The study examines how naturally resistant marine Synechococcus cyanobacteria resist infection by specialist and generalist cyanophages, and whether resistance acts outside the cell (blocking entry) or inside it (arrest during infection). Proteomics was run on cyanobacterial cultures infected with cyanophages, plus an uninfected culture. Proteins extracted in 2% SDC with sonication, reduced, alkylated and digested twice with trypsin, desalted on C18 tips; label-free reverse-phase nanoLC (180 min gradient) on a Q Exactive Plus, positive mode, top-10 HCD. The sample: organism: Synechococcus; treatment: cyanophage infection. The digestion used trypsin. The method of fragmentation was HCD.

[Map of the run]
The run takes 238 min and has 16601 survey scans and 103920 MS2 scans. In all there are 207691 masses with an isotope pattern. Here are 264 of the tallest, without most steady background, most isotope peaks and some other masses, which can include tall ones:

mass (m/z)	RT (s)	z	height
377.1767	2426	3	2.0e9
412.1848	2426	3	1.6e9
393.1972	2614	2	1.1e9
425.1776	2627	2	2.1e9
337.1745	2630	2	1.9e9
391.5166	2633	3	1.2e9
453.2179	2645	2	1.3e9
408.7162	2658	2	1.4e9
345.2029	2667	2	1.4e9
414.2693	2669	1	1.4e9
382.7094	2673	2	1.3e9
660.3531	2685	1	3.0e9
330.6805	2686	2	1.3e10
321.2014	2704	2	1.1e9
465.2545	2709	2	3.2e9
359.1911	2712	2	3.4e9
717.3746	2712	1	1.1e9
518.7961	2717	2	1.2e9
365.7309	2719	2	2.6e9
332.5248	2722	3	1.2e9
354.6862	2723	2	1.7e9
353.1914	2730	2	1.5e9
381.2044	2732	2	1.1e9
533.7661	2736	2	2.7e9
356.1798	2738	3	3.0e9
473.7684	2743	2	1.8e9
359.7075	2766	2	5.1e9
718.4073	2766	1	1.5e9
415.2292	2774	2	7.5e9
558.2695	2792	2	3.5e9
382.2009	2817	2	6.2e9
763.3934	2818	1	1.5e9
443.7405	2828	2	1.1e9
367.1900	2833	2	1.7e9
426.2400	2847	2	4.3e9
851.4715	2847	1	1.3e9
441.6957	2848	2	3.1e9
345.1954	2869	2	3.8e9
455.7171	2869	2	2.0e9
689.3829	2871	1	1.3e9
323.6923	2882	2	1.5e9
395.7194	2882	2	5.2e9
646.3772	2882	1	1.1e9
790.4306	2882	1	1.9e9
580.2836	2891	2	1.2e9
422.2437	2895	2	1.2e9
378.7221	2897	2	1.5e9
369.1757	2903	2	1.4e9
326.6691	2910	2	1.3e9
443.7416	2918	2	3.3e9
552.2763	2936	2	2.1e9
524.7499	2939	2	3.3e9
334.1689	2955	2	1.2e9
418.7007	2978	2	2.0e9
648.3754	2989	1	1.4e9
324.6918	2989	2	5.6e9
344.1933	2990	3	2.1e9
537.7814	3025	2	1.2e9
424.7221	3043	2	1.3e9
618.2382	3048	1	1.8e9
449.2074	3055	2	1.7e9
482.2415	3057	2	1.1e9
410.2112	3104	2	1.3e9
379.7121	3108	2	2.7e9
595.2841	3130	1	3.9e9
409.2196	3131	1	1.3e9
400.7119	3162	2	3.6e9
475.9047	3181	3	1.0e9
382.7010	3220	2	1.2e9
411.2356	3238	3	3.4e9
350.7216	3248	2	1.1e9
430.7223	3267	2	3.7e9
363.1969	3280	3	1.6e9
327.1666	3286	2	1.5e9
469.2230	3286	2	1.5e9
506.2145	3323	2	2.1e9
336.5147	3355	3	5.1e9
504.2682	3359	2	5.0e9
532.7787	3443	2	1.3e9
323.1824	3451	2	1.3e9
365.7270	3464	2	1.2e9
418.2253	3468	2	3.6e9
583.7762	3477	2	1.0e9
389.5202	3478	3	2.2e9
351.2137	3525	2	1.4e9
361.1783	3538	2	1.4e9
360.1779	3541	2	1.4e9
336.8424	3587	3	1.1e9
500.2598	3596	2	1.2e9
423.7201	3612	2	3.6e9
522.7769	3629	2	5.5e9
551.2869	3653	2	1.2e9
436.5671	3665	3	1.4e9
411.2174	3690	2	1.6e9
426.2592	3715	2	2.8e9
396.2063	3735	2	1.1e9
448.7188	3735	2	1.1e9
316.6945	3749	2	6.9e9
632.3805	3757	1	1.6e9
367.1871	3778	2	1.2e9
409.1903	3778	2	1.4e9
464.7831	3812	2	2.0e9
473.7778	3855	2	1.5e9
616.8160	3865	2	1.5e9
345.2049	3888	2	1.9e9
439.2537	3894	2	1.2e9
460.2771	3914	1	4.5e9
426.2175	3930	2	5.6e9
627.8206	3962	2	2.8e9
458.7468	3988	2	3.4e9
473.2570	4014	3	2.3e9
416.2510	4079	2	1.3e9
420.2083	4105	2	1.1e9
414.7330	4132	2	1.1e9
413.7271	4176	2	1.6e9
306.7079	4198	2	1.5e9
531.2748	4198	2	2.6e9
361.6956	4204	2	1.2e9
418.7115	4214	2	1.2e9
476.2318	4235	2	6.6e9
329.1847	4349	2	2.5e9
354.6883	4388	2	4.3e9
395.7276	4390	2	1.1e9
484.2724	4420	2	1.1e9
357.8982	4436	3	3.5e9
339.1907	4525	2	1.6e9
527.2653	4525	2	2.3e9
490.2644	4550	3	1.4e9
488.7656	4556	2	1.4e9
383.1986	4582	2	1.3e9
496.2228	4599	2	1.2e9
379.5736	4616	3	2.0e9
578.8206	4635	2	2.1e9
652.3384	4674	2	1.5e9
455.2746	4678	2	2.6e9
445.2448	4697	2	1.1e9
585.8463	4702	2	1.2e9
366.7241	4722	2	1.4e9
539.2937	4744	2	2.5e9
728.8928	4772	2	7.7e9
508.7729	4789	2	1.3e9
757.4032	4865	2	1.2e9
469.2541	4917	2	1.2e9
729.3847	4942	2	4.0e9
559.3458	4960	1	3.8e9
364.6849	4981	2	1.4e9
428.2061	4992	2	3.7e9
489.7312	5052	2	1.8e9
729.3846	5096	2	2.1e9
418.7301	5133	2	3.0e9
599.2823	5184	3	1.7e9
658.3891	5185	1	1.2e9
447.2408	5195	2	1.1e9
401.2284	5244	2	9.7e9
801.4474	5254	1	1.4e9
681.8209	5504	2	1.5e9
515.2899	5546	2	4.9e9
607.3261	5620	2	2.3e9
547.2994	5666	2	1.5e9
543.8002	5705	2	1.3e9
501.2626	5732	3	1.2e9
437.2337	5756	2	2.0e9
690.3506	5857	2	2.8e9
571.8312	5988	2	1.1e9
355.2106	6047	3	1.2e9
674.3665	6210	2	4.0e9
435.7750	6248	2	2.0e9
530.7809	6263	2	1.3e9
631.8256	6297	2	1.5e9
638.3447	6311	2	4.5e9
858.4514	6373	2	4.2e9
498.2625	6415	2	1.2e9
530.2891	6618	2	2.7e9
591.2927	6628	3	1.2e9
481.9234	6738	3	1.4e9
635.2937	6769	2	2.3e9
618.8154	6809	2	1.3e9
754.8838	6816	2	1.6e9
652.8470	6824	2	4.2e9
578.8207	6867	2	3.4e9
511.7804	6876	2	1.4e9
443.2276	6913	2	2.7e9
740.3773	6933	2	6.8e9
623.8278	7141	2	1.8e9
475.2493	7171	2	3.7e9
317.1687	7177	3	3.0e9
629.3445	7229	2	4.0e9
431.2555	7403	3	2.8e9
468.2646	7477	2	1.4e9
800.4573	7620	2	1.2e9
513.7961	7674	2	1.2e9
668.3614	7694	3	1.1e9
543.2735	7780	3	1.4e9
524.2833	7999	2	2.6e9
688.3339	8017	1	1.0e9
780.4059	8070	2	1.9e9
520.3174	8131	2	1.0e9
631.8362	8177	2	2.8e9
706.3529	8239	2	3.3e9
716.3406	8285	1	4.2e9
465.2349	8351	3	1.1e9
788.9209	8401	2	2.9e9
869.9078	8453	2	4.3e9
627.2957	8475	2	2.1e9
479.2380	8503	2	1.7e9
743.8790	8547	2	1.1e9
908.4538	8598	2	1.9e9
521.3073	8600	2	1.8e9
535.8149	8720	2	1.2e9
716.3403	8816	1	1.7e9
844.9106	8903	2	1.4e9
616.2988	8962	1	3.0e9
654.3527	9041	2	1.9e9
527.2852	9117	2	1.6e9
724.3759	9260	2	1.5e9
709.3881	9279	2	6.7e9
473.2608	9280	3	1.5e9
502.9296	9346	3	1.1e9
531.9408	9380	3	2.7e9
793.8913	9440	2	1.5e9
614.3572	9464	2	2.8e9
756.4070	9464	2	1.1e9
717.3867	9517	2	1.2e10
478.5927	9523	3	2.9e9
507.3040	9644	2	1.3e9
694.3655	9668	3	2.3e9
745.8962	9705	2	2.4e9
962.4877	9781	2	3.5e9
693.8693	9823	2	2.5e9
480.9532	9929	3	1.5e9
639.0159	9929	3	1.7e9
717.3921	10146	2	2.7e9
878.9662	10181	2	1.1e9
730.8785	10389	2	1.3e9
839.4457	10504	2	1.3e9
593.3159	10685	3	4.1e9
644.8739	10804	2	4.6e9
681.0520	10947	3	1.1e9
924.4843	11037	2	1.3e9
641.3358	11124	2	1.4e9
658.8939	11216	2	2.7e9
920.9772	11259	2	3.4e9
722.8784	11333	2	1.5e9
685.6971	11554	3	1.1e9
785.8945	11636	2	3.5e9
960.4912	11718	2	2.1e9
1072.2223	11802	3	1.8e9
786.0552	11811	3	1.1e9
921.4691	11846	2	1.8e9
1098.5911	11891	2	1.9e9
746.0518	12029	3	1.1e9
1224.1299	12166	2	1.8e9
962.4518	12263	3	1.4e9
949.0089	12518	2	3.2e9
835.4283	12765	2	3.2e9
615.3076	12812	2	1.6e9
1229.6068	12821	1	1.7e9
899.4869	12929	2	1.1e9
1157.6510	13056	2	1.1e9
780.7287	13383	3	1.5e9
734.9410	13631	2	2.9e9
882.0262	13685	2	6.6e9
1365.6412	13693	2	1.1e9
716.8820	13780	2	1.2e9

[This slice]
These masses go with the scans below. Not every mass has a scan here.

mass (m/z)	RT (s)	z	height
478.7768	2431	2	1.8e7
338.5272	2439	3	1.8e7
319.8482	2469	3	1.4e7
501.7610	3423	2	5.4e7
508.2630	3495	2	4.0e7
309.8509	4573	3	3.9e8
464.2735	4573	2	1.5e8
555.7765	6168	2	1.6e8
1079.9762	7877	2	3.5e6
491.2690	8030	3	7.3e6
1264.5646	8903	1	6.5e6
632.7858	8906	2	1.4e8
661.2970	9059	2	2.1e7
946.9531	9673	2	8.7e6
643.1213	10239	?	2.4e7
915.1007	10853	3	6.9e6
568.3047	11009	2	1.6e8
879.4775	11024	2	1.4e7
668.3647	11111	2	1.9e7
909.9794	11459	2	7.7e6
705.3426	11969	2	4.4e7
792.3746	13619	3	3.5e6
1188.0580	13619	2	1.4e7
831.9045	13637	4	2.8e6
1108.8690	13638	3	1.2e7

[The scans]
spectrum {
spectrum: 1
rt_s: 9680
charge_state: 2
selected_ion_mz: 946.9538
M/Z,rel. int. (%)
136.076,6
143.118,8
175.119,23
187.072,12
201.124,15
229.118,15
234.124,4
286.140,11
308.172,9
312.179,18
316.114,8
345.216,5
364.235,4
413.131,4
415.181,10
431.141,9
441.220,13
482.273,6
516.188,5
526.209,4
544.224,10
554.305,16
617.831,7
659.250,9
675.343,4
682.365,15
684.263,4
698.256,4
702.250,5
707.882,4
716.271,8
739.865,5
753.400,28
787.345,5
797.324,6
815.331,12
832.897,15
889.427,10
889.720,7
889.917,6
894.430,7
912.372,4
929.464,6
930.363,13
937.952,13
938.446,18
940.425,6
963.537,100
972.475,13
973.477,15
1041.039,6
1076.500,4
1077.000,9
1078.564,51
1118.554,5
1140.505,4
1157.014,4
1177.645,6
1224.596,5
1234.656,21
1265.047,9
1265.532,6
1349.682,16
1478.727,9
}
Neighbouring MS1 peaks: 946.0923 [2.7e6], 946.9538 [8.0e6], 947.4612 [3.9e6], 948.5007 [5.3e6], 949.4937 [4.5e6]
Fragment ions: 175.119 -> y1 | 187.072 -> internal GE | 201.124 -> a2 | 229.118 -> b2 | 286.140 -> b3 | 312.179 -> y2 | 316.114 -> internal GEE | 415.181 -> b4 | 431.141 -> internal GEED | 441.220 -> y3 | 482.273 -> y8 2+ | 526.209 -> b5-H2O | 544.224 -> b5 | 554.305 -> y4 | 617.831 -> y11 2+ | 659.250 -> b6 | 675.343 -> y12 2+ | 682.365 -> y5 | 698.256 -> b7-H2O | 716.271 -> b7 | 739.865 -> y13 2+ | 753.400 -> y6 | 797.324 -> b8-H2O | 832.897 -> y15 2+ | 930.363 -> b9 | 937.952 -> precursor-H2O 2+ | 938.446 -> precursor-NH3 2+ | 963.537 -> y8 | 1078.564 -> y9 | 1140.505 -> b11 | 1234.656 -> y11 | 1349.682 -> y12 | 1478.727 -> y13
Rank 1: DLGEEDGVDPIAQLEHR
Chance of being right: 99%
Alternatives: none in contention

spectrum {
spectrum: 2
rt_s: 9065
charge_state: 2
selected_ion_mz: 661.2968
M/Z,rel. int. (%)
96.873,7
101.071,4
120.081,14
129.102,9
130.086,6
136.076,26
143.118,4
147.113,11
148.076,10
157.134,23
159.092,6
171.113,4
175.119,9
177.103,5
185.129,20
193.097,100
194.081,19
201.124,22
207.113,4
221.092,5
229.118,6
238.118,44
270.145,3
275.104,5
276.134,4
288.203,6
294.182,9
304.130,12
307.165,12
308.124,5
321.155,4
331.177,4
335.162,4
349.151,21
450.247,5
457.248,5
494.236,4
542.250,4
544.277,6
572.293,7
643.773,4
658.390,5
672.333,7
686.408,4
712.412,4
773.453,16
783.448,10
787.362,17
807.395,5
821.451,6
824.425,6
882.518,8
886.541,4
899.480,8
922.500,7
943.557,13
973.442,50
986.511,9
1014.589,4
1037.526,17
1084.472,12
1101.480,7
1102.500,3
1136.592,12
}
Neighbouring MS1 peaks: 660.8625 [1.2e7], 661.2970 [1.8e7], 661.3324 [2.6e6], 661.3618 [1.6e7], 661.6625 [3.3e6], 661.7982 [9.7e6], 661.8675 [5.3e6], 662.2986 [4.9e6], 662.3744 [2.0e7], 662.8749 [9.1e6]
Fragment ions: 101.071 -> immonium Q | 120.081 -> immonium F | 129.102 -> y1-H2O | 130.086 -> y1-NH3 | 136.076 -> immonium Y | 147.113 -> y1 | 159.092 -> immonium W | 193.097 -> a1 | 221.092 -> b1 | 294.182 -> y2 | 321.155 -> a2 | 349.151 -> b2 | 457.248 -> y3 | 542.250 -> y8-H2O 2+ | 544.277 -> y4 | 672.333 -> y5 | 787.362 -> y6 | 973.442 -> y7 | 1084.472 -> y8-NH3
Rank 1: [Carbamidomethyl]-YQWDQSYFK
Chance of being right: 85%
Alternatives: anything else (15%)

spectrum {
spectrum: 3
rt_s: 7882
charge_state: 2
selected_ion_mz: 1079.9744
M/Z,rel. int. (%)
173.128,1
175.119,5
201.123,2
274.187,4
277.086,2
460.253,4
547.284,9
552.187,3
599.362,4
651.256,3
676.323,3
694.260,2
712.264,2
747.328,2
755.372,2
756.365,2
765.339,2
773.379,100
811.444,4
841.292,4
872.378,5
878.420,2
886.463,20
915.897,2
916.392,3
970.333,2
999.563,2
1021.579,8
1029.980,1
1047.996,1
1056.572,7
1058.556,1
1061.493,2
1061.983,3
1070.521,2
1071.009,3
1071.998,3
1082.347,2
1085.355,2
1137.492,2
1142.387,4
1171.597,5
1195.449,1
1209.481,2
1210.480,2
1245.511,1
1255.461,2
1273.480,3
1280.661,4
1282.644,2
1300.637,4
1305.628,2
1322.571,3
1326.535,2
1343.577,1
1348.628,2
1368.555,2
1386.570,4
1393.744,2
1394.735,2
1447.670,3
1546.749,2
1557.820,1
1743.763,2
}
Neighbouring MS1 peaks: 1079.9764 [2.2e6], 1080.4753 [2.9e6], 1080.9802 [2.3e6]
Fragment ions: 175.119 -> y1 | 274.187 -> y2 | 277.086 -> internal EM[Oxidation] | 460.253 -> y4 | 547.284 -> y5 | 552.187 -> b9 2+ | 676.323 -> y6 | 694.260 -> b6-H2O | 712.264 -> b6 | 755.372 -> y7-H2O | 773.379 -> y7 | 841.292 -> b7-H2O | 886.463 -> y8 | 970.333 -> b8-H2O | 1056.572 -> y10 | 1085.355 -> b9-H2O | 1142.387 -> b10-H2O | 1171.597 -> y11 | 1209.481 -> b11-CH4SO | 1210.480 -> b11-CH4SO isotope | 1255.461 -> b11-H2O | 1273.480 -> b11 | 1282.644 -> y12-H2O | 1300.637 -> y12 | 1322.571 -> b12-CH4SO | 1368.555 -> b12-H2O | 1386.570 -> b12 | 1447.670 -> y13 | 1743.763 -> y16-H2O
Rank 1: EMHQGEM[Oxidation]EDGLLPESGEVR
Chance of being right: 75%
Alternatives: anything else (25%)

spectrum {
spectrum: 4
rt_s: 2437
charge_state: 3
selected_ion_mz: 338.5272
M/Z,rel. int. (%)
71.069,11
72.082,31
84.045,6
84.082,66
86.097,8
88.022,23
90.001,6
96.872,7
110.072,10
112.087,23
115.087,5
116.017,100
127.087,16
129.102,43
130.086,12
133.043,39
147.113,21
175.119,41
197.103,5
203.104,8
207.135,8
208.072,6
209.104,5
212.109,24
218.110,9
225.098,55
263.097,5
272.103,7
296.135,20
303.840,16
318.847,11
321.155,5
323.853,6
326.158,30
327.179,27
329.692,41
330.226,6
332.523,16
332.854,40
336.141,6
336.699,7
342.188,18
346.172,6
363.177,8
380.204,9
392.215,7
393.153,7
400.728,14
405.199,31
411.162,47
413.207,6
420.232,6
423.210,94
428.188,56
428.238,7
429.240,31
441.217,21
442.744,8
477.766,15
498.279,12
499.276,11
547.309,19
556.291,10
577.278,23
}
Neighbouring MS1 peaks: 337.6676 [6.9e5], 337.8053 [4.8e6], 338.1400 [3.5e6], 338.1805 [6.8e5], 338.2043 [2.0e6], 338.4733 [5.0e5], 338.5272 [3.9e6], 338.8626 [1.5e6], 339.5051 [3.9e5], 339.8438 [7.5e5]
Fragment ions: 72.082 -> immonium V | 84.045 -> immonium Q-NH3 | 112.087 -> immonium R-NH3 | 175.119 -> y1 | 332.523 -> precursor-H2O 3+ | 332.854 -> precursor-NH3 3+ | 336.699 -> y6 2+ | 342.188 -> b2 | 392.215 -> y7-NH3 2+ | 400.728 -> y7 2+ | 420.232 -> b7 2+ | 428.238 -> y3-NH3 | 498.279 -> b4 | 499.276 -> y4-NH3 | 556.291 -> y5-NH3
Rank 1: [Carbamidomethyl]-RQVGANRR
Chance of being right: 50%
Alternatives: anything else (50%)

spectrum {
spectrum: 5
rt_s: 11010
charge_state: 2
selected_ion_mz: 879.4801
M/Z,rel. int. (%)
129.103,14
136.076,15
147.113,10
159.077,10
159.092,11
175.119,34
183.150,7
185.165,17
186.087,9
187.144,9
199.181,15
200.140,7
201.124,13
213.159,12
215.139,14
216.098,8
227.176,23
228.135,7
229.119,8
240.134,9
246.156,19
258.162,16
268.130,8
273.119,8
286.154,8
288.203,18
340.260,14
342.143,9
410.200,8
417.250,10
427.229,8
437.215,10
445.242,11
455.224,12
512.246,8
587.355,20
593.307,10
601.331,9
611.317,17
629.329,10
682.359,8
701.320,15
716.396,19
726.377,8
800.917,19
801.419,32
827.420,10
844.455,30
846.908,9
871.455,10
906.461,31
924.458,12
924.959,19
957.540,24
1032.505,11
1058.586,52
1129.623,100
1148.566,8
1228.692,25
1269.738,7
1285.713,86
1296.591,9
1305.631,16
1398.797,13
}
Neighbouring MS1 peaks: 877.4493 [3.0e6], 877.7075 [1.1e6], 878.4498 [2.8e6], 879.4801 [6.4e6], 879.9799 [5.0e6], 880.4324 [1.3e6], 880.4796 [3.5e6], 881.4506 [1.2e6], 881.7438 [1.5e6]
Fragment ions: 159.077 -> internal AS | 175.119 -> y1 | 186.087 -> b3 | 187.144 -> internal TL-CO | 201.124 -> internal SL | 215.139 -> internal TL | 216.098 -> internal GAS | 228.135 -> internal GVA | 273.119 -> b4 | 288.203 -> y2 | 342.143 -> b5-H2O | 417.250 -> y3 | 455.224 -> b6-H2O | 512.246 -> b7-H2O | 587.355 -> y5 | 601.331 -> a8 | 611.317 -> b8-H2O | 629.329 -> b8 | 682.359 -> b9-H2O | 716.396 -> y6 | 801.419 -> b10 | 827.420 -> y7-NH3 | 844.455 -> y7 | 957.540 -> y8 | 1058.586 -> y9 | 1129.623 -> y10 | 1228.692 -> y11 | 1285.713 -> y12 | 1398.797 -> y13
Rank 1: GGASSLGVATLQEGLELR
Chance of being right: 90%
Alternatives: none in contention

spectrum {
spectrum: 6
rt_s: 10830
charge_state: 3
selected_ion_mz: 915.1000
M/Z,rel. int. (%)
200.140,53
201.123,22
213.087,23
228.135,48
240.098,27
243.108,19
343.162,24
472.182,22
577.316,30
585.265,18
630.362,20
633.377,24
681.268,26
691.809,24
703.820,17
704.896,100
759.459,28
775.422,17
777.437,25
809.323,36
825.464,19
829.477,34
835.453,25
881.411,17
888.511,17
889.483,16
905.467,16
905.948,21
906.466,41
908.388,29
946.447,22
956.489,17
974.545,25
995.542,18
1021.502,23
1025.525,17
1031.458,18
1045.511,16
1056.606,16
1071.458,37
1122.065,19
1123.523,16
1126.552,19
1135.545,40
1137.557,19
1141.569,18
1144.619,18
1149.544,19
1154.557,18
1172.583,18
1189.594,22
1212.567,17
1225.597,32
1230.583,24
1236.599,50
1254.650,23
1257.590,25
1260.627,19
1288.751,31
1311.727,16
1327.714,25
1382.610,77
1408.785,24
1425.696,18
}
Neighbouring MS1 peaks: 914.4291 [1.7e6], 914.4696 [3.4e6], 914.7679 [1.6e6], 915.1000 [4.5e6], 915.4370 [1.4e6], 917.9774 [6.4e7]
Fragment ions: none made
Rank 1: no reliable match

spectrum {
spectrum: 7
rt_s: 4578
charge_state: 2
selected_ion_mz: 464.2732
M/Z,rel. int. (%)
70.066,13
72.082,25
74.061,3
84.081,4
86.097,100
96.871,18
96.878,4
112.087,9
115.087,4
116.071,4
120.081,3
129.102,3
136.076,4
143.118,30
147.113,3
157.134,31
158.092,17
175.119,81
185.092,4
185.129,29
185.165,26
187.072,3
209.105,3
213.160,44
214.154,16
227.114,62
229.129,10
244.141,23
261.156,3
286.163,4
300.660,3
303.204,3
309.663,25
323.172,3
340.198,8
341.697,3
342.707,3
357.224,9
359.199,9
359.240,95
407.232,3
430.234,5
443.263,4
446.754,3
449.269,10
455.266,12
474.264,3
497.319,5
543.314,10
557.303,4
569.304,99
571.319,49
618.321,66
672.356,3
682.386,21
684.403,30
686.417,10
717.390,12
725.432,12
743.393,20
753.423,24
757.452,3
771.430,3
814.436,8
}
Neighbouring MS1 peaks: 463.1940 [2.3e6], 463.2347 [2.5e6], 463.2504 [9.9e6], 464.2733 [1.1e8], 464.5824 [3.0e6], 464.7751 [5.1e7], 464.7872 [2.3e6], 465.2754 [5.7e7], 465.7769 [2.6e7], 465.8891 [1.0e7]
Fragment ions: 70.066 -> immonium P | 86.097 -> immonium L/I | 112.087 -> immonium R-NH3 | 157.134 -> internal LA-CO | 158.092 -> y1-NH3 | 175.119 -> y1 | 185.129 -> internal LA | 227.114 -> b2-NH3 | 229.129 -> y2-NH3 | 244.141 -> b2 | 286.163 -> y5 2+ | 340.198 -> b3-NH3 | 341.697 -> b6 2+ | 342.707 -> y6 2+ | 357.224 -> b3 | 359.240 -> y3 | 455.266 -> precursor-H2O 2+ | 474.264 -> y4 | 569.304 -> b5 | 571.319 -> y5 | 682.386 -> b6 | 684.403 -> y6 | 725.432 -> a7 | 753.423 -> b7
Rank 1: SRLPDLAR
Chance of being right: 99%
Alternatives: none in contention

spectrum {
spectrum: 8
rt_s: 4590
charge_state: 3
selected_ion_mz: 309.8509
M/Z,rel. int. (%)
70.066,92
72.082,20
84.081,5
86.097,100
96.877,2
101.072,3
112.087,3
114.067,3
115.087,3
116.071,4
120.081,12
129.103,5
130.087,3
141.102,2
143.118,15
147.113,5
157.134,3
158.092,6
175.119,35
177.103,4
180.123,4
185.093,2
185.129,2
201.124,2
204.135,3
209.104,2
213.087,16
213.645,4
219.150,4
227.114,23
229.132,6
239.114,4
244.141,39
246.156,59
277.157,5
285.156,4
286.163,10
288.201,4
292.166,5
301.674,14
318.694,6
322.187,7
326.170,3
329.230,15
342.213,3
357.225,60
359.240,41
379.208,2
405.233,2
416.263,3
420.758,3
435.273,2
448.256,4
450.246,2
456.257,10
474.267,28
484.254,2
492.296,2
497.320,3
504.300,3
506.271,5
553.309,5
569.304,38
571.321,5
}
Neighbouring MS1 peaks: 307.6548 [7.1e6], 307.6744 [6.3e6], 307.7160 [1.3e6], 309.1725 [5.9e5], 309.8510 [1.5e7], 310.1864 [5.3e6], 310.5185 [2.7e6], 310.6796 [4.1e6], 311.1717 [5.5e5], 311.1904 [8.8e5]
Same neutral mass as scan 7, in a different charge state and at about the same time. Recurring here: scan 7's b2, b3, b5, y1, y3, y4, y5 and y5 2+.
Fragment ions: 70.066 -> immonium P | 86.097 -> immonium L/I | 112.087 -> immonium R-NH3 | 157.134 -> internal LA-CO | 158.092 -> y1-NH3 | 175.119 -> y1 | 180.123 -> y3 2+ | 185.093 -> internal PD-CO | 185.129 -> internal LA | 213.087 -> internal PD | 227.114 -> b2-NH3 | 229.132 -> y2-NH3 | 244.141 -> b2 | 246.156 -> y2 | 277.157 -> y5-H2O 2+ | 285.156 -> b5 2+ | 286.163 -> y5 2+ | 326.170 -> internal LPD | 329.230 -> a3 | 342.213 -> y3-NH3 | 357.225 -> b3 | 359.240 -> y3 | 420.758 -> y7 2+ | 456.257 -> y4-H2O | 474.267 -> y4 | 553.309 -> y5-H2O | 569.304 -> b5 | 571.321 -> y5
Rank 1: SRLPDLAR
Chance of being right: 99%
Alternatives: none in contention

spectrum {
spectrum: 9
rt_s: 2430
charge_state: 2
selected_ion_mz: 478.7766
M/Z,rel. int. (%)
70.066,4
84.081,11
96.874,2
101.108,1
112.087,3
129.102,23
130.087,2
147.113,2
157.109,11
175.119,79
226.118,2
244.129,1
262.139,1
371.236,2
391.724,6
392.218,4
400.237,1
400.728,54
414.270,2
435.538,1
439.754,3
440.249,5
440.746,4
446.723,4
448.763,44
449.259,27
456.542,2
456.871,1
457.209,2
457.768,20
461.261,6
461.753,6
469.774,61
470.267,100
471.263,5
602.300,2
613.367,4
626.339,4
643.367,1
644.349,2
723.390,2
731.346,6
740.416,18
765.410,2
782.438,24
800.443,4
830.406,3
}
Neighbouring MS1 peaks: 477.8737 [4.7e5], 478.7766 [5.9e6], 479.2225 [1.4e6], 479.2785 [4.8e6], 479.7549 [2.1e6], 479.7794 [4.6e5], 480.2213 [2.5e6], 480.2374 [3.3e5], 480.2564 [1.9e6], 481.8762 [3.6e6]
Fragment ions: 112.087 -> immonium R-NH3 | 157.109 -> y1-H2O | 175.119 -> y1 | 391.724 -> b7 2+ | 392.218 -> y7-NH3 2+ | 400.728 -> y7 2+ | 469.774 -> precursor-H2O 2+ | 470.267 -> precursor-NH3 2+ | 626.339 -> b6 | 765.410 -> b7-NH3 | 782.438 -> b7 | 800.443 -> y7
Rank 1: RQVGANRR
Chance of being right: 50%
Alternatives: anything else (50%)

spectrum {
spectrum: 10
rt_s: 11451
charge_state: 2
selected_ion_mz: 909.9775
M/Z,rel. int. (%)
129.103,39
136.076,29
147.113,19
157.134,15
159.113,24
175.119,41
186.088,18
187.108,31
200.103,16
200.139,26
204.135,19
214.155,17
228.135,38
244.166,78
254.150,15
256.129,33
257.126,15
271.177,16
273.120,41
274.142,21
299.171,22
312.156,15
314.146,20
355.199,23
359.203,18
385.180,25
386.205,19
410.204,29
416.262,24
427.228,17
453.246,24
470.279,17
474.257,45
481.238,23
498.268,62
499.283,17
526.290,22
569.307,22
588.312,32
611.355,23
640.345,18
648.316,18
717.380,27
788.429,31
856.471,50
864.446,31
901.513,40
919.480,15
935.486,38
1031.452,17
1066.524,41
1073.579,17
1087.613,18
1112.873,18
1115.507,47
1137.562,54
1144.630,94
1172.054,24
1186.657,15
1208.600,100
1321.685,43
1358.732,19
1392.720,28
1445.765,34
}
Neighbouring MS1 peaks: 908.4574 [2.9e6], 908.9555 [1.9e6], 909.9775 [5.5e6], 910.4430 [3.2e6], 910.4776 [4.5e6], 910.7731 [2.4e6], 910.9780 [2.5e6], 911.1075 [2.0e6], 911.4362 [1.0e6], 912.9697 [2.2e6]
Fragment ions: 129.103 -> y1-H2O | 147.113 -> y1 | 186.088 -> internal GGA | 200.139 -> a3 | 228.135 -> b3 | 244.166 -> y2 | 257.126 -> internal GAQ | 271.177 -> a4 | 299.171 -> b4 | 314.146 -> internal GGAQ | 410.204 -> b5-NH3 | 427.228 -> b5 | 481.238 -> b6-NH3 | 498.268 -> b6 | 611.355 -> b7 | 717.380 -> y7 | 864.446 -> y8 | 935.486 -> y9 | 1066.524 -> y10 | 1137.562 -> y11 | 1208.600 -> y12 | 1321.685 -> y13 | 1392.720 -> y14
Rank 1: IGGAQAIAAMAFGTESVPK
Chance of being right: 99%
Alternatives: none in contention

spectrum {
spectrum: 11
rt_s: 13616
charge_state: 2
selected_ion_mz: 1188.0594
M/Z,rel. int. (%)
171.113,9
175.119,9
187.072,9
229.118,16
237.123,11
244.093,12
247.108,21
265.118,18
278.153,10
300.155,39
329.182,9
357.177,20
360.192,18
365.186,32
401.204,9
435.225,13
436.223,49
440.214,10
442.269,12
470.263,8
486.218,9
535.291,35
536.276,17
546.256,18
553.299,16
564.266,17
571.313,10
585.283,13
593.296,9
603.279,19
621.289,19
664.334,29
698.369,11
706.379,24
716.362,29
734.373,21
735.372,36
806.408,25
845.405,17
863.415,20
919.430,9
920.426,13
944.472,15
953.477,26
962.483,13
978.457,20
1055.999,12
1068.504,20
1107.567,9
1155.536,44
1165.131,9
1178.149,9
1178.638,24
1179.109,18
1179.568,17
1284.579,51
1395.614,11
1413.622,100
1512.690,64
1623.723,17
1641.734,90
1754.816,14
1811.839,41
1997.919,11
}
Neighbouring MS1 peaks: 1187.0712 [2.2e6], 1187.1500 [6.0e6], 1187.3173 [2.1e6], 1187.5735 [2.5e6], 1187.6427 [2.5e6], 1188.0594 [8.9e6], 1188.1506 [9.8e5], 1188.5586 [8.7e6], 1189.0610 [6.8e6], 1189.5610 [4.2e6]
Fragment ions: 171.113 -> internal LG | 187.072 -> internal GE | 229.118 -> internal EV | 237.123 -> a2 | 244.093 -> internal GEG | 247.108 -> b2-H2O | 265.118 -> b2 | 278.153 -> y2 | 300.155 -> internal LGE | 357.177 -> internal LGEG | 360.192 -> b3-H2O | 365.186 -> y3 | 401.204 -> internal TLGE | 435.225 -> b4 | 436.223 -> y4 | 535.291 -> y5 | 536.276 -> a5 | 546.256 -> b5-H2O | 564.266 -> b5 | 593.296 -> a6 | 603.279 -> b6-H2O | 621.289 -> b6 | 664.334 -> y6 | 706.379 -> a7 | 716.362 -> b7-H2O | 734.373 -> b7 | 735.372 -> y7 | 806.408 -> y8 | 845.405 -> b8-H2O | 863.415 -> b8 | 944.472 -> b9-H2O | 953.477 -> y9 | 962.483 -> b9 | 1055.999 -> y20 2+ | 1068.504 -> y10 | 1155.536 -> y11 | 1284.579 -> y12 | 1395.614 -> y13-H2O | 1413.622 -> y13 | 1512.690 -> y14 | 1623.723 -> y15-H2O | 1641.734 -> y15 | 1754.816 -> y16 | 1811.839 -> y17 | 1997.919 -> y19
Rank 1: YTLGEGIEVEESDFAAEVASMK
Chance of being right: 99%
Alternatives: none in contention

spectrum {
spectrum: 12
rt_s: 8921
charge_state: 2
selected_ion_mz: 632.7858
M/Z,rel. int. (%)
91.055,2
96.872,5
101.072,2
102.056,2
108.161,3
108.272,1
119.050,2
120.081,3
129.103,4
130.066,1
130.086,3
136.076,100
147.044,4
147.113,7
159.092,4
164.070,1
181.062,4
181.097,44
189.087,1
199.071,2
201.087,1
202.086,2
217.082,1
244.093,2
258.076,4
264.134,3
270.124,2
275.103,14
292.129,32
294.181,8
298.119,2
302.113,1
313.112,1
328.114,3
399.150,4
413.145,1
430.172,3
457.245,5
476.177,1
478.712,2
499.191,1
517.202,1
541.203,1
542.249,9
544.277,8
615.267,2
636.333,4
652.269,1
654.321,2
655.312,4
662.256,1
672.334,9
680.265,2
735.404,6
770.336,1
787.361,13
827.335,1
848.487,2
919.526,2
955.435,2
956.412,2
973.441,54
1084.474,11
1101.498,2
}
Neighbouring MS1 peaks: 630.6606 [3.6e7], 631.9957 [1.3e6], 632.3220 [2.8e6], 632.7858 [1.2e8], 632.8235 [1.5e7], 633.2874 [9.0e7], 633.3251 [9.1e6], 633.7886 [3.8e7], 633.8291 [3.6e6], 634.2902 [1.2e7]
Against scan 2, the neutral mass is about 57.02 Da lighter. Recurring here: that scan's y1, y2, y3, y4, y5, y6 and y7. Shifted by that mass: scan 2's b2 to 292.129.
Fragment ions: 101.072 -> immonium Q | 120.081 -> immonium F | 129.103 -> y1-H2O | 130.086 -> y1-NH3 | 136.076 -> immonium Y | 147.113 -> y1 | 159.092 -> immonium W | 244.093 -> internal DQ | 264.134 -> a2 | 275.103 -> b2-NH3 | 292.129 -> b2 | 294.181 -> y2 | 302.113 -> internal WD | 430.172 -> internal QWD | 457.245 -> y3 | 478.712 -> y7-NH3 2+ | 517.202 -> internal WDQS | 542.249 -> y8-H2O 2+ | 544.277 -> y4 | 654.321 -> y5-H2O | 655.312 -> y5-NH3 | 672.334 -> y5 | 770.336 -> y6-NH3 | 787.361 -> y6 | 955.435 -> y7-H2O | 956.412 -> y7-NH3 | 973.441 -> y7 | 1084.474 -> y8-NH3 | 1101.498 -> y8
Rank 1: YQWDQSYFK
Chance of being right: 99%
Alternatives: none in contention

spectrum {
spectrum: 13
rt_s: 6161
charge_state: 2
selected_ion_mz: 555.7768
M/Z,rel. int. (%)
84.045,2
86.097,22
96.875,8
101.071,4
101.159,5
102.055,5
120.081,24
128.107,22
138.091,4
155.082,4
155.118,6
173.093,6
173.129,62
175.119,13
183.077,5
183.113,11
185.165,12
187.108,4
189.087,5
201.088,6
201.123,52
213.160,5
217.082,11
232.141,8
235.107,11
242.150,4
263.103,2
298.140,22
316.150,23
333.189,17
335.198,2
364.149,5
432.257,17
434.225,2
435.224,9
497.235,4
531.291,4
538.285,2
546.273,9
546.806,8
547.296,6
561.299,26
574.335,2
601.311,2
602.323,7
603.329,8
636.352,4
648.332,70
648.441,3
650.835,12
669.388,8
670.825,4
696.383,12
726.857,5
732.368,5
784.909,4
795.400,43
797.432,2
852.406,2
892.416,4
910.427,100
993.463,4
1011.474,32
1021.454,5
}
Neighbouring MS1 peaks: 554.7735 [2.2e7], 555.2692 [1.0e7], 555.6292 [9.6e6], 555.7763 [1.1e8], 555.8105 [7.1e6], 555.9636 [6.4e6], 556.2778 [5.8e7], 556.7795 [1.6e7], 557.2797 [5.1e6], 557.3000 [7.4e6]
Fragment ions: 84.045 -> immonium E-H2O | 102.055 -> immonium E | 120.081 -> immonium F | 173.129 -> a2 | 175.119 -> y1 | 183.113 -> b2-H2O | 189.087 -> internal TD-CO | 201.123 -> b2 | 217.082 -> internal TD | 232.141 -> y2 | 235.107 -> internal FS | 263.103 -> internal DF | 298.140 -> b3-H2O | 316.150 -> b3 | 333.189 -> y3 | 364.149 -> internal TDF | 432.257 -> y4 | 497.235 -> y9-H2O 2+ | 561.299 -> y5 | 648.332 -> y6 | 795.400 -> y7 | 892.416 -> y8-H2O | 910.427 -> y8 | 993.463 -> y9-H2O | 1011.474 -> y9
Rank 1: VTDFSEVTGR
Chance of being right: 99%
Alternatives: none in contention

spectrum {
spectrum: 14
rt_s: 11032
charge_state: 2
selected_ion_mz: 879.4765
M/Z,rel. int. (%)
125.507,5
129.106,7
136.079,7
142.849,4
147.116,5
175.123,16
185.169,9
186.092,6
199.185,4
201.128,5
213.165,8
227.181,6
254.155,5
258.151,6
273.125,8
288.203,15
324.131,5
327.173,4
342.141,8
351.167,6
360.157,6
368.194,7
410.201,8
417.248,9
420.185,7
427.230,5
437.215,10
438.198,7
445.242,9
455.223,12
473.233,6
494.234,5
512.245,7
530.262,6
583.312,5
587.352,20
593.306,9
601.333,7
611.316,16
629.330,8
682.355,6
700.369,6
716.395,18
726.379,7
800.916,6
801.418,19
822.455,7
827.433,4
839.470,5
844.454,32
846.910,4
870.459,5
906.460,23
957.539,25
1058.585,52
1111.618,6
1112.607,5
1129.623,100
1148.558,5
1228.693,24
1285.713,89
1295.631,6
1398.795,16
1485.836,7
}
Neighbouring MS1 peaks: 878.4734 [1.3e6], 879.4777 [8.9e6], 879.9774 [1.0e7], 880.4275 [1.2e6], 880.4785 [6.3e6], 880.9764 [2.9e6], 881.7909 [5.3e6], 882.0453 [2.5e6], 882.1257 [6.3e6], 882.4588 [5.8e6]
The same precursor as scan 5 and at about the same time. The peaks in common include that scan's y6, y7, y8, y9, y10, y11, y12 and y13.
Fragment ions: 288.203 -> y2 | 342.141 -> b5-H2O | 360.157 -> b5 | 417.248 -> y3 | 445.242 -> a6 | 455.223 -> b6-H2O | 473.233 -> b6 | 512.245 -> b7-H2O | 530.262 -> b7 | 587.352 -> y5 | 601.333 -> a8 | 611.316 -> b8-H2O | 629.330 -> b8 | 682.355 -> b9-H2O | 700.369 -> b9 | 716.395 -> y6 | 801.418 -> b10 | 822.455 -> y16 2+ | 827.433 -> y7-NH3 | 844.454 -> y7 | 957.539 -> y8 | 1058.585 -> y9 | 1111.618 -> y10-H2O | 1112.607 -> y10-NH3 | 1129.623 -> y10 | 1228.693 -> y11 | 1285.713 -> y12 | 1398.795 -> y13 | 1485.836 -> y14
Rank 1: GGASSLGVATLQEGLELR
Chance of being right: 99%
Alternatives: none in contention

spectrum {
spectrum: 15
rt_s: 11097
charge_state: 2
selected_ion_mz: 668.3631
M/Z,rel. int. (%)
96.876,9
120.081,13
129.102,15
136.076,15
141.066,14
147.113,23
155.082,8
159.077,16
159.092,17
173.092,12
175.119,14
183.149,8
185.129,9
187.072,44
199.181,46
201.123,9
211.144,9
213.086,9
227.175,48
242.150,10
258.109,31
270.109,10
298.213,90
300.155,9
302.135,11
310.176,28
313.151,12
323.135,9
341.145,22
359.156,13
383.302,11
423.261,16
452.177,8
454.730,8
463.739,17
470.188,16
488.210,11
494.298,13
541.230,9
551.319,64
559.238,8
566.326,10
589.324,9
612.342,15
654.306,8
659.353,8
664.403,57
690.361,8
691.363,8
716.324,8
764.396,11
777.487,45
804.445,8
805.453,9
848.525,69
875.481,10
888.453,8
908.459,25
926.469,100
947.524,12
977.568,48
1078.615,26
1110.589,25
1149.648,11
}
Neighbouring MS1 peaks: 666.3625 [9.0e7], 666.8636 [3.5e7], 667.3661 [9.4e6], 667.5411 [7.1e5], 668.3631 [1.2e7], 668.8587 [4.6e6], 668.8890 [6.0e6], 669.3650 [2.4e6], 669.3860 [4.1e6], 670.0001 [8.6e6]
Fragment ions: 129.102 -> y1-H2O | 136.076 -> immonium Y | 147.113 -> y1 | 155.082 -> internal AT-H2O | 159.077 -> a2 | 173.092 -> internal AT | 185.129 -> internal AL | 187.072 -> b2 | 199.181 -> internal LI-CO | 227.175 -> internal LI | 242.150 -> internal IGA | 258.109 -> b3 | 298.213 -> internal ALI | 302.135 -> internal ATE | 310.176 -> y2 | 341.145 -> b4-H2O | 359.156 -> b4 | 423.261 -> y3 | 470.188 -> b5-H2O | 494.298 -> y4 | 541.230 -> b6-H2O | 551.319 -> y5 | 559.238 -> b6 | 566.326 -> y11-H2O 2+ | 654.306 -> b7-H2O | 659.353 -> precursor-H2O 2+ | 664.403 -> y6 | 777.487 -> y7 | 848.525 -> y8 | 977.568 -> y9 | 1078.615 -> y10 | 1149.648 -> y11
Rank 1: ADATEALIGALYK
Chance of being right: 99%
Alternatives: none in contention

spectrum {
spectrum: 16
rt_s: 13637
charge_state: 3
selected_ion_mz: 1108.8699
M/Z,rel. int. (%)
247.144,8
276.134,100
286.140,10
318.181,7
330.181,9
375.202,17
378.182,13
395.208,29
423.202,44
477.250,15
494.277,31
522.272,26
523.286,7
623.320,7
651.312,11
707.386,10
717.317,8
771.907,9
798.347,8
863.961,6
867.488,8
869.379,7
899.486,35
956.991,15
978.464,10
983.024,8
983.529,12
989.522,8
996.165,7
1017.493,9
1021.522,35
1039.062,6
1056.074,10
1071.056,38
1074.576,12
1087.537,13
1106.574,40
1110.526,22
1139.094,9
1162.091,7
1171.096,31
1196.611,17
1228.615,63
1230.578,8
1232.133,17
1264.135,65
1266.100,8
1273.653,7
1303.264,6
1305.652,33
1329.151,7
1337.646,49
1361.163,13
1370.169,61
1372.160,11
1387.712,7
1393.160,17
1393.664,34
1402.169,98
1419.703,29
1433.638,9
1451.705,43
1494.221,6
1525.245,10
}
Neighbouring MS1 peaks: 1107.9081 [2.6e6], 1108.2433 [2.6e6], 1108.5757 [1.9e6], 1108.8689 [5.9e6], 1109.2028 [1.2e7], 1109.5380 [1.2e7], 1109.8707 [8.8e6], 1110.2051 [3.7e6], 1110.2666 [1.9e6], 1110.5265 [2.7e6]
Fragment ions: 247.144 -> internal FV | 276.134 -> b3 | 318.181 -> internal AFV | 395.208 -> a4 | 423.202 -> b4 | 494.277 -> y8 2+ | 522.272 -> b5 | 623.320 -> a6 | 651.312 -> b6 | 707.386 -> y13 2+ | 771.907 -> y14 2+ | 798.347 -> b7 | 863.961 -> y16 2+ | 867.488 -> y17-CH4SO 2+ | 869.379 -> b8 | 899.486 -> y17 2+ | 956.991 -> y18 2+ | 989.522 -> y19-CH4SO 2+ | 1021.522 -> y19 2+ | 1039.062 -> y20-CH4SO 2+ | 1071.056 -> y20 2+ | 1074.576 -> y21-CH4SO 2+ | 1087.537 -> precursor-CH4SO 3+ | 1106.574 -> y21 2+ | 1139.094 -> y22-CH4SO 2+ | 1162.091 -> y22-H2O 2+ | 1171.096 -> y22 2+ | 1196.611 -> y23-CH4SO 2+ | 1228.615 -> y23 2+ | 1232.133 -> y24-CH4SO 2+ | 1264.135 -> y24 2+ | 1305.652 -> y25-CH4SO 2+ | 1337.646 -> y25 2+ | 1370.169 -> y26-CH4SO 2+ | 1393.160 -> y26-H2O 2+ | 1393.664 -> y26-NH3 2+ | 1402.169 -> y26 2+ | 1419.703 -> y27-CH4SO 2+ | 1451.705 -> y27 2+ | 1525.245 -> y28 2+
Rank 1: GFAFVEM[Oxidation]ADEAVEDAAIEGLQGAELM[Oxidation]GRPLR
Chance of being right: 99%
Alternatives: none in contention

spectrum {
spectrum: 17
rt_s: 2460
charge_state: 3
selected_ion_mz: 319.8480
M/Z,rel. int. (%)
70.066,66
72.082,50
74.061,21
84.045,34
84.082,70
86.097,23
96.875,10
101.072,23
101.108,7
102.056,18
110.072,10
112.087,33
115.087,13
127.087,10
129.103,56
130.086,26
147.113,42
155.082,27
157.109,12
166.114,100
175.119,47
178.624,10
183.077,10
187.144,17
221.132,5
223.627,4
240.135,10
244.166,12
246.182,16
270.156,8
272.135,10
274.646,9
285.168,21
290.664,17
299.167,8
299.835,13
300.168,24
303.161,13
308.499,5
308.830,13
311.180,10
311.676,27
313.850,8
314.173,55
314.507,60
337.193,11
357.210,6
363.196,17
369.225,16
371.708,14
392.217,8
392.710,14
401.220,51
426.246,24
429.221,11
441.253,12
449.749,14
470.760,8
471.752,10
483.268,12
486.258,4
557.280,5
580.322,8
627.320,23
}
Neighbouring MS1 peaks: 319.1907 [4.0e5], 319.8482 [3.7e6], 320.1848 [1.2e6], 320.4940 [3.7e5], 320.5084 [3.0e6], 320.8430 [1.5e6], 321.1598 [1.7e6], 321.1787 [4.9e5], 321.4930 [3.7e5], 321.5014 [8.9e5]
Fragment ions: 72.082 -> immonium V | 84.045 -> immonium Q-NH3 | 101.072 -> immonium Q | 112.087 -> immonium R-NH3 | 157.109 -> y1-H2O | 166.114 -> y2 2+ | 175.119 -> y1 | 221.132 -> b4 2+ | 223.627 -> y3 2+ | 285.168 -> b2 | 313.850 -> precursor-H2O 3+ | 314.173 -> precursor-NH3 3+ | 314.507 -> precursor-NH3 3+ isotope | 337.193 -> y6 2+ | 392.217 -> b7 2+ | 392.710 -> y7-NH3 2+ | 401.220 -> y7 2+ | 429.221 -> y3-NH3 | 441.253 -> b4 | 557.280 -> y5-NH3 | 627.320 -> b6
Rank 1: RQVGAN[Deamidated]RR
Chance of being right: 98%
Alternatives: none in contention

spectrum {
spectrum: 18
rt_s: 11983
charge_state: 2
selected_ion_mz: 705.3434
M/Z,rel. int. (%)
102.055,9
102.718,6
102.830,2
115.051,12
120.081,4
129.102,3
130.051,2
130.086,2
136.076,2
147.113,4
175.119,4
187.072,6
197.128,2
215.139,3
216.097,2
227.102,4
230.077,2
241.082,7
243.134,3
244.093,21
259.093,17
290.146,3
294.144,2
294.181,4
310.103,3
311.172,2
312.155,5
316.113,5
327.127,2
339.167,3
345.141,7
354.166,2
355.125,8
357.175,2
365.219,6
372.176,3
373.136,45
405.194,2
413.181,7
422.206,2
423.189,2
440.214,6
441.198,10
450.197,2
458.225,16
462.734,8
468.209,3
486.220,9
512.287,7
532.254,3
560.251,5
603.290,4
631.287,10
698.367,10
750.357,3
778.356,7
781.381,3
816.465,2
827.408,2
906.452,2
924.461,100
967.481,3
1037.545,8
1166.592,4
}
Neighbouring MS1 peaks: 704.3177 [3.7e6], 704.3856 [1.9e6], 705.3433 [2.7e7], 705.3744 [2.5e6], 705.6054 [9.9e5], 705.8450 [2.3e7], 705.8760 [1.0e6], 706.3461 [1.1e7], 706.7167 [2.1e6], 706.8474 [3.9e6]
Fragment ions: 102.055 -> immonium E | 115.051 -> b2 | 120.081 -> immonium F | 129.102 -> y1-H2O | 130.086 -> y1-NH3 | 147.113 -> y1 | 187.072 -> internal GE | 215.139 -> internal EI-CO | 216.097 -> a3 | 227.102 -> internal PE | 241.082 -> internal EE-H2O | 243.134 -> internal EI | 244.093 -> b3 | 259.093 -> internal EE | 294.181 -> y2 | 316.113 -> internal GEE | 345.141 -> a4 | 354.166 -> internal EEI-H2O | 355.125 -> b4-H2O | 365.219 -> y3 | 372.176 -> internal EEI | 373.136 -> b4 | 405.194 -> internal WFA | 413.181 -> internal PEW | 458.225 -> a5 | 462.734 -> y7 2+ | 468.209 -> b5-H2O | 486.220 -> b5 | 512.287 -> y4 | 560.251 -> internal PEWF | 631.287 -> internal PEWFA | 698.367 -> y5 | 778.356 -> internal PEWFAF | 827.408 -> y6 | 906.452 -> y7-H2O | 924.461 -> y7 | 1037.545 -> y8 | 1166.592 -> y9
Rank 1: GGEEIPEWFAFK
Chance of being right: 99%
Alternatives: none in contention

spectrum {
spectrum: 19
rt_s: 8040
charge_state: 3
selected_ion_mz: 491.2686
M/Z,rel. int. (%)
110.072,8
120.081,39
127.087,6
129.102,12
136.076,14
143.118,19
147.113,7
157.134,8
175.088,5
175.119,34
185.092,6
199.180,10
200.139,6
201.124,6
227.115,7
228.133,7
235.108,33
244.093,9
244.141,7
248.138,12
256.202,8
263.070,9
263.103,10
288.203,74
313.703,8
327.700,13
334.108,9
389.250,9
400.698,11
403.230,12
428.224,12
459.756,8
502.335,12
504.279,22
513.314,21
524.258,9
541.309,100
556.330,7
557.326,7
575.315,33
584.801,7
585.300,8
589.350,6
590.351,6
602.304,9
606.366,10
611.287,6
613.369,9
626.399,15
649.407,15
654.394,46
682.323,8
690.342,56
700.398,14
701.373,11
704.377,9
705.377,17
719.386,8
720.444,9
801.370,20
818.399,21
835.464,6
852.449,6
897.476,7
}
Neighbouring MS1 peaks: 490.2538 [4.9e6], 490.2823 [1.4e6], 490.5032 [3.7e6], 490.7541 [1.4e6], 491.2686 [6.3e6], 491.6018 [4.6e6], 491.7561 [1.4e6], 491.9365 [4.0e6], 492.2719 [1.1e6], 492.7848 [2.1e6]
Fragment ions: 175.119 -> y1 | 185.092 -> internal PS | 201.124 -> internal SL | 227.115 -> b2-NH3 | 244.093 -> internal QD | 244.141 -> b2 | 288.203 -> y2 | 327.700 -> b6 2+ | 400.698 -> y7-H2O 2+ | 403.230 -> y3 | 428.224 -> b4 | 504.279 -> y4 | 513.314 -> a5 | 541.309 -> b5 | 575.315 -> y5 | 626.399 -> a6 | 654.394 -> b6 | 690.342 -> y6 | 801.370 -> y7-NH3 | 818.399 -> y7 | 897.476 -> b8
Rank 1: SRPSLLQDATDLR
Chance of being right: 99%
Alternatives: none in contention

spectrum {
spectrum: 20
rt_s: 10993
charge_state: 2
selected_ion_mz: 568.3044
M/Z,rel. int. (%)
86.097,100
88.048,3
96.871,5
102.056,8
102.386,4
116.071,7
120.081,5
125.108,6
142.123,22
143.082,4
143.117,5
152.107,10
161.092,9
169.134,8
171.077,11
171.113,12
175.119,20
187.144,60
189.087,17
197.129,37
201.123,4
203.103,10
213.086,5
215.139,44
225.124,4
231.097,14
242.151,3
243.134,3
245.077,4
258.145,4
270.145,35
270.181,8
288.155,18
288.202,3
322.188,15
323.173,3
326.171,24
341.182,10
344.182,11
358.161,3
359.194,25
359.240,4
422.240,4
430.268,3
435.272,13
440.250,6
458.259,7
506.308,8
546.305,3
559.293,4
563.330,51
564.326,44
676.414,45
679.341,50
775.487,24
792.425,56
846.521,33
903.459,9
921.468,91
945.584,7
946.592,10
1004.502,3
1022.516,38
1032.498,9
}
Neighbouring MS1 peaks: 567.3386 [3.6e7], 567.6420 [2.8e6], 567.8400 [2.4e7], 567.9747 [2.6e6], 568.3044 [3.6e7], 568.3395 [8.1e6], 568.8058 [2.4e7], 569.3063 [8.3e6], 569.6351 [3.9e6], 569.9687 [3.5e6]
Fragment ions: 86.097 -> immonium L/I | 102.056 -> immonium E | 120.081 -> immonium F | 175.119 -> y1 | 187.144 -> a2 | 197.129 -> b2-H2O | 203.103 -> internal TE-CO | 213.086 -> internal TE-H2O | 215.139 -> b2 | 225.124 -> internal EL-H2O | 231.097 -> internal TE | 243.134 -> internal EL | 245.077 -> internal DE | 322.188 -> y2 | 326.171 -> b3-H2O | 344.182 -> b3 | 358.161 -> internal ELD | 435.272 -> y3 | 546.305 -> y4-H2O | 559.293 -> precursor-H2O 2+ | 679.341 -> y5 | 792.425 -> y6 | 903.459 -> y7-H2O | 921.468 -> y7 | 1004.502 -> y8-H2O | 1022.516 -> y8
Rank 1: LTELDELFR
Chance of being right: 99%
Alternatives: none in contention
Likely also present: STVAVLGFALR, 2+, precursor 567.34. Ions: 189.087 -> b2 | 288.155 -> b3 | 288.202 -> y2 | 359.194 -> b4 | 359.240 -> y3 | 458.259 -> b5 | 506.308 -> y4 | 563.330 -> y5 | 676.414 -> y6 | 775.487 -> y7 | 846.521 -> y8 | 945.584 -> y9

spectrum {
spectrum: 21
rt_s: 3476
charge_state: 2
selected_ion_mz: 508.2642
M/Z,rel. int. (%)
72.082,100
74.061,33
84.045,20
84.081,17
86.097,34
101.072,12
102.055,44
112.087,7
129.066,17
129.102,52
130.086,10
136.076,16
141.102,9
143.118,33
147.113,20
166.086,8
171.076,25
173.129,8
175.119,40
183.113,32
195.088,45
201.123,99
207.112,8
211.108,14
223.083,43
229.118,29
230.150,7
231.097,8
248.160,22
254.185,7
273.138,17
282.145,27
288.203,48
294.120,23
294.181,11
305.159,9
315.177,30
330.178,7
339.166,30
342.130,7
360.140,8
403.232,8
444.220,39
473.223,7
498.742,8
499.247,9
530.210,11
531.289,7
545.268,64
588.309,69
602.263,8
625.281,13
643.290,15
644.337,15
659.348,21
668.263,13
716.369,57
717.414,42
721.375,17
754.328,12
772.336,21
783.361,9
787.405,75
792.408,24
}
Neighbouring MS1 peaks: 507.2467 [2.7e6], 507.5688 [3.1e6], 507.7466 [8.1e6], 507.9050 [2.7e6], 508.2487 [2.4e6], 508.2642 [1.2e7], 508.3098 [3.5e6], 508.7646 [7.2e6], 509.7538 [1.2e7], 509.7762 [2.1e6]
Fragment ions: 72.082 -> immonium V | 84.045 -> immonium E-H2O | 86.097 -> immonium L/I | 101.072 -> immonium Q | 102.055 -> a1 | 112.087 -> immonium R-NH3 | 129.066 -> internal AG | 175.119 -> y1 | 201.123 -> a2 | 211.108 -> b2-H2O | 229.118 -> b2 | 282.145 -> b3-H2O | 288.203 -> y2 | 330.178 -> y6 2+ | 339.166 -> b4-H2O | 403.232 -> y3 | 531.289 -> y4 | 588.309 -> y5 | 659.348 -> y6 | 716.369 -> y7 | 787.405 -> y8
Rank 1: EVAGAGQDIR
Chance of being right: 99%
Alternatives: none in contention

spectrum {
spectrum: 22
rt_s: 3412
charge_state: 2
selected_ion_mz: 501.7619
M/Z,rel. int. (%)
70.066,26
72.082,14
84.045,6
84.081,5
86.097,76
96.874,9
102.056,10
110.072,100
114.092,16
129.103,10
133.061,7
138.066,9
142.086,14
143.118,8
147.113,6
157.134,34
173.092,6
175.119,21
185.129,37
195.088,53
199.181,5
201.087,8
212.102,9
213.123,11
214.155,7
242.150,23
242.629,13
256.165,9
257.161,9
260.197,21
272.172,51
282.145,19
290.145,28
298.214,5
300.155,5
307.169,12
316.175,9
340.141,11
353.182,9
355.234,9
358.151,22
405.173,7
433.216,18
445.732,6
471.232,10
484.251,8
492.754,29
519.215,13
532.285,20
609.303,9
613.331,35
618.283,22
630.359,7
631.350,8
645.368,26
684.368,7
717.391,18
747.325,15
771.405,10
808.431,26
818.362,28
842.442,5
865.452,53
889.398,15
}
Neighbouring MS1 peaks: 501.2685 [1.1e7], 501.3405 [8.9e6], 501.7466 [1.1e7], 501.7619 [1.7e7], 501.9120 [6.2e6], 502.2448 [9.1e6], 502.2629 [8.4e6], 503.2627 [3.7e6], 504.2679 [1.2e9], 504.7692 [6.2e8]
Fragment ions: 72.082 -> immonium V | 86.097 -> immonium L/I | 110.072 -> immonium H | 175.119 -> y1 | 195.088 -> b2 | 340.141 -> b3-H2O | 358.151 -> b3 | 433.216 -> y4 | 471.232 -> b4 | 492.754 -> precursor-H2O 2+ | 532.285 -> y5 | 645.368 -> y6 | 808.431 -> y7 | 865.452 -> y8
Rank 1: HGYLVGSNR
Chance of being right: 99%
Alternatives: none in contention

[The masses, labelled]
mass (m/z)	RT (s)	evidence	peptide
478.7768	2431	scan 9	RQVGANRR (only a guess)
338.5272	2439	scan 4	[Carbamidomethyl]-RQVGANRR (only a guess)
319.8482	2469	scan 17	RQVGAN[Deamidated]RR
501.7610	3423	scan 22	HGYLVGSNR
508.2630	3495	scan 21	EVAGAGQDIR
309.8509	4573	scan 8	SRLPDLAR
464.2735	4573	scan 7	SRLPDLAR
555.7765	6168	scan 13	VTDFSEVTGR
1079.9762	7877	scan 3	EMHQGEM[Oxidation]EDGLLPESGEVR (uncertain)
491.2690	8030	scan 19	SRPSLLQDATDLR
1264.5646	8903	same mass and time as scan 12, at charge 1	YQWDQSYFK
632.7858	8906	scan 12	YQWDQSYFK
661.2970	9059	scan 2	[Carbamidomethyl]-YQWDQSYFK
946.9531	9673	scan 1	DLGEEDGVDPIAQLEHR
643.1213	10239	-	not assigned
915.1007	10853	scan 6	not assigned
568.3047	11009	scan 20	LTELDELFR
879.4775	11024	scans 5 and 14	GGASSLGVATLQEGLELR
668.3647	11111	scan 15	ADATEALIGALYK
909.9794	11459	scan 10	IGGAQAIAAMAFGTESVPK
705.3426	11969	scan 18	GGEEIPEWFAFK
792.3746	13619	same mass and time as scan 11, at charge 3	YTLGEGIEVEESDFAAEVASMK
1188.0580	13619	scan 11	YTLGEGIEVEESDFAAEVASMK
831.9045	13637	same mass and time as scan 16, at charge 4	GFAFVEM[Oxidation]ADEAVEDAAIEGLQGAELM[Oxidation]GRPLR
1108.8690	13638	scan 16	GFAFVEM[Oxidation]ADEAVEDAAIEGLQGAELM[Oxidation]GRPLR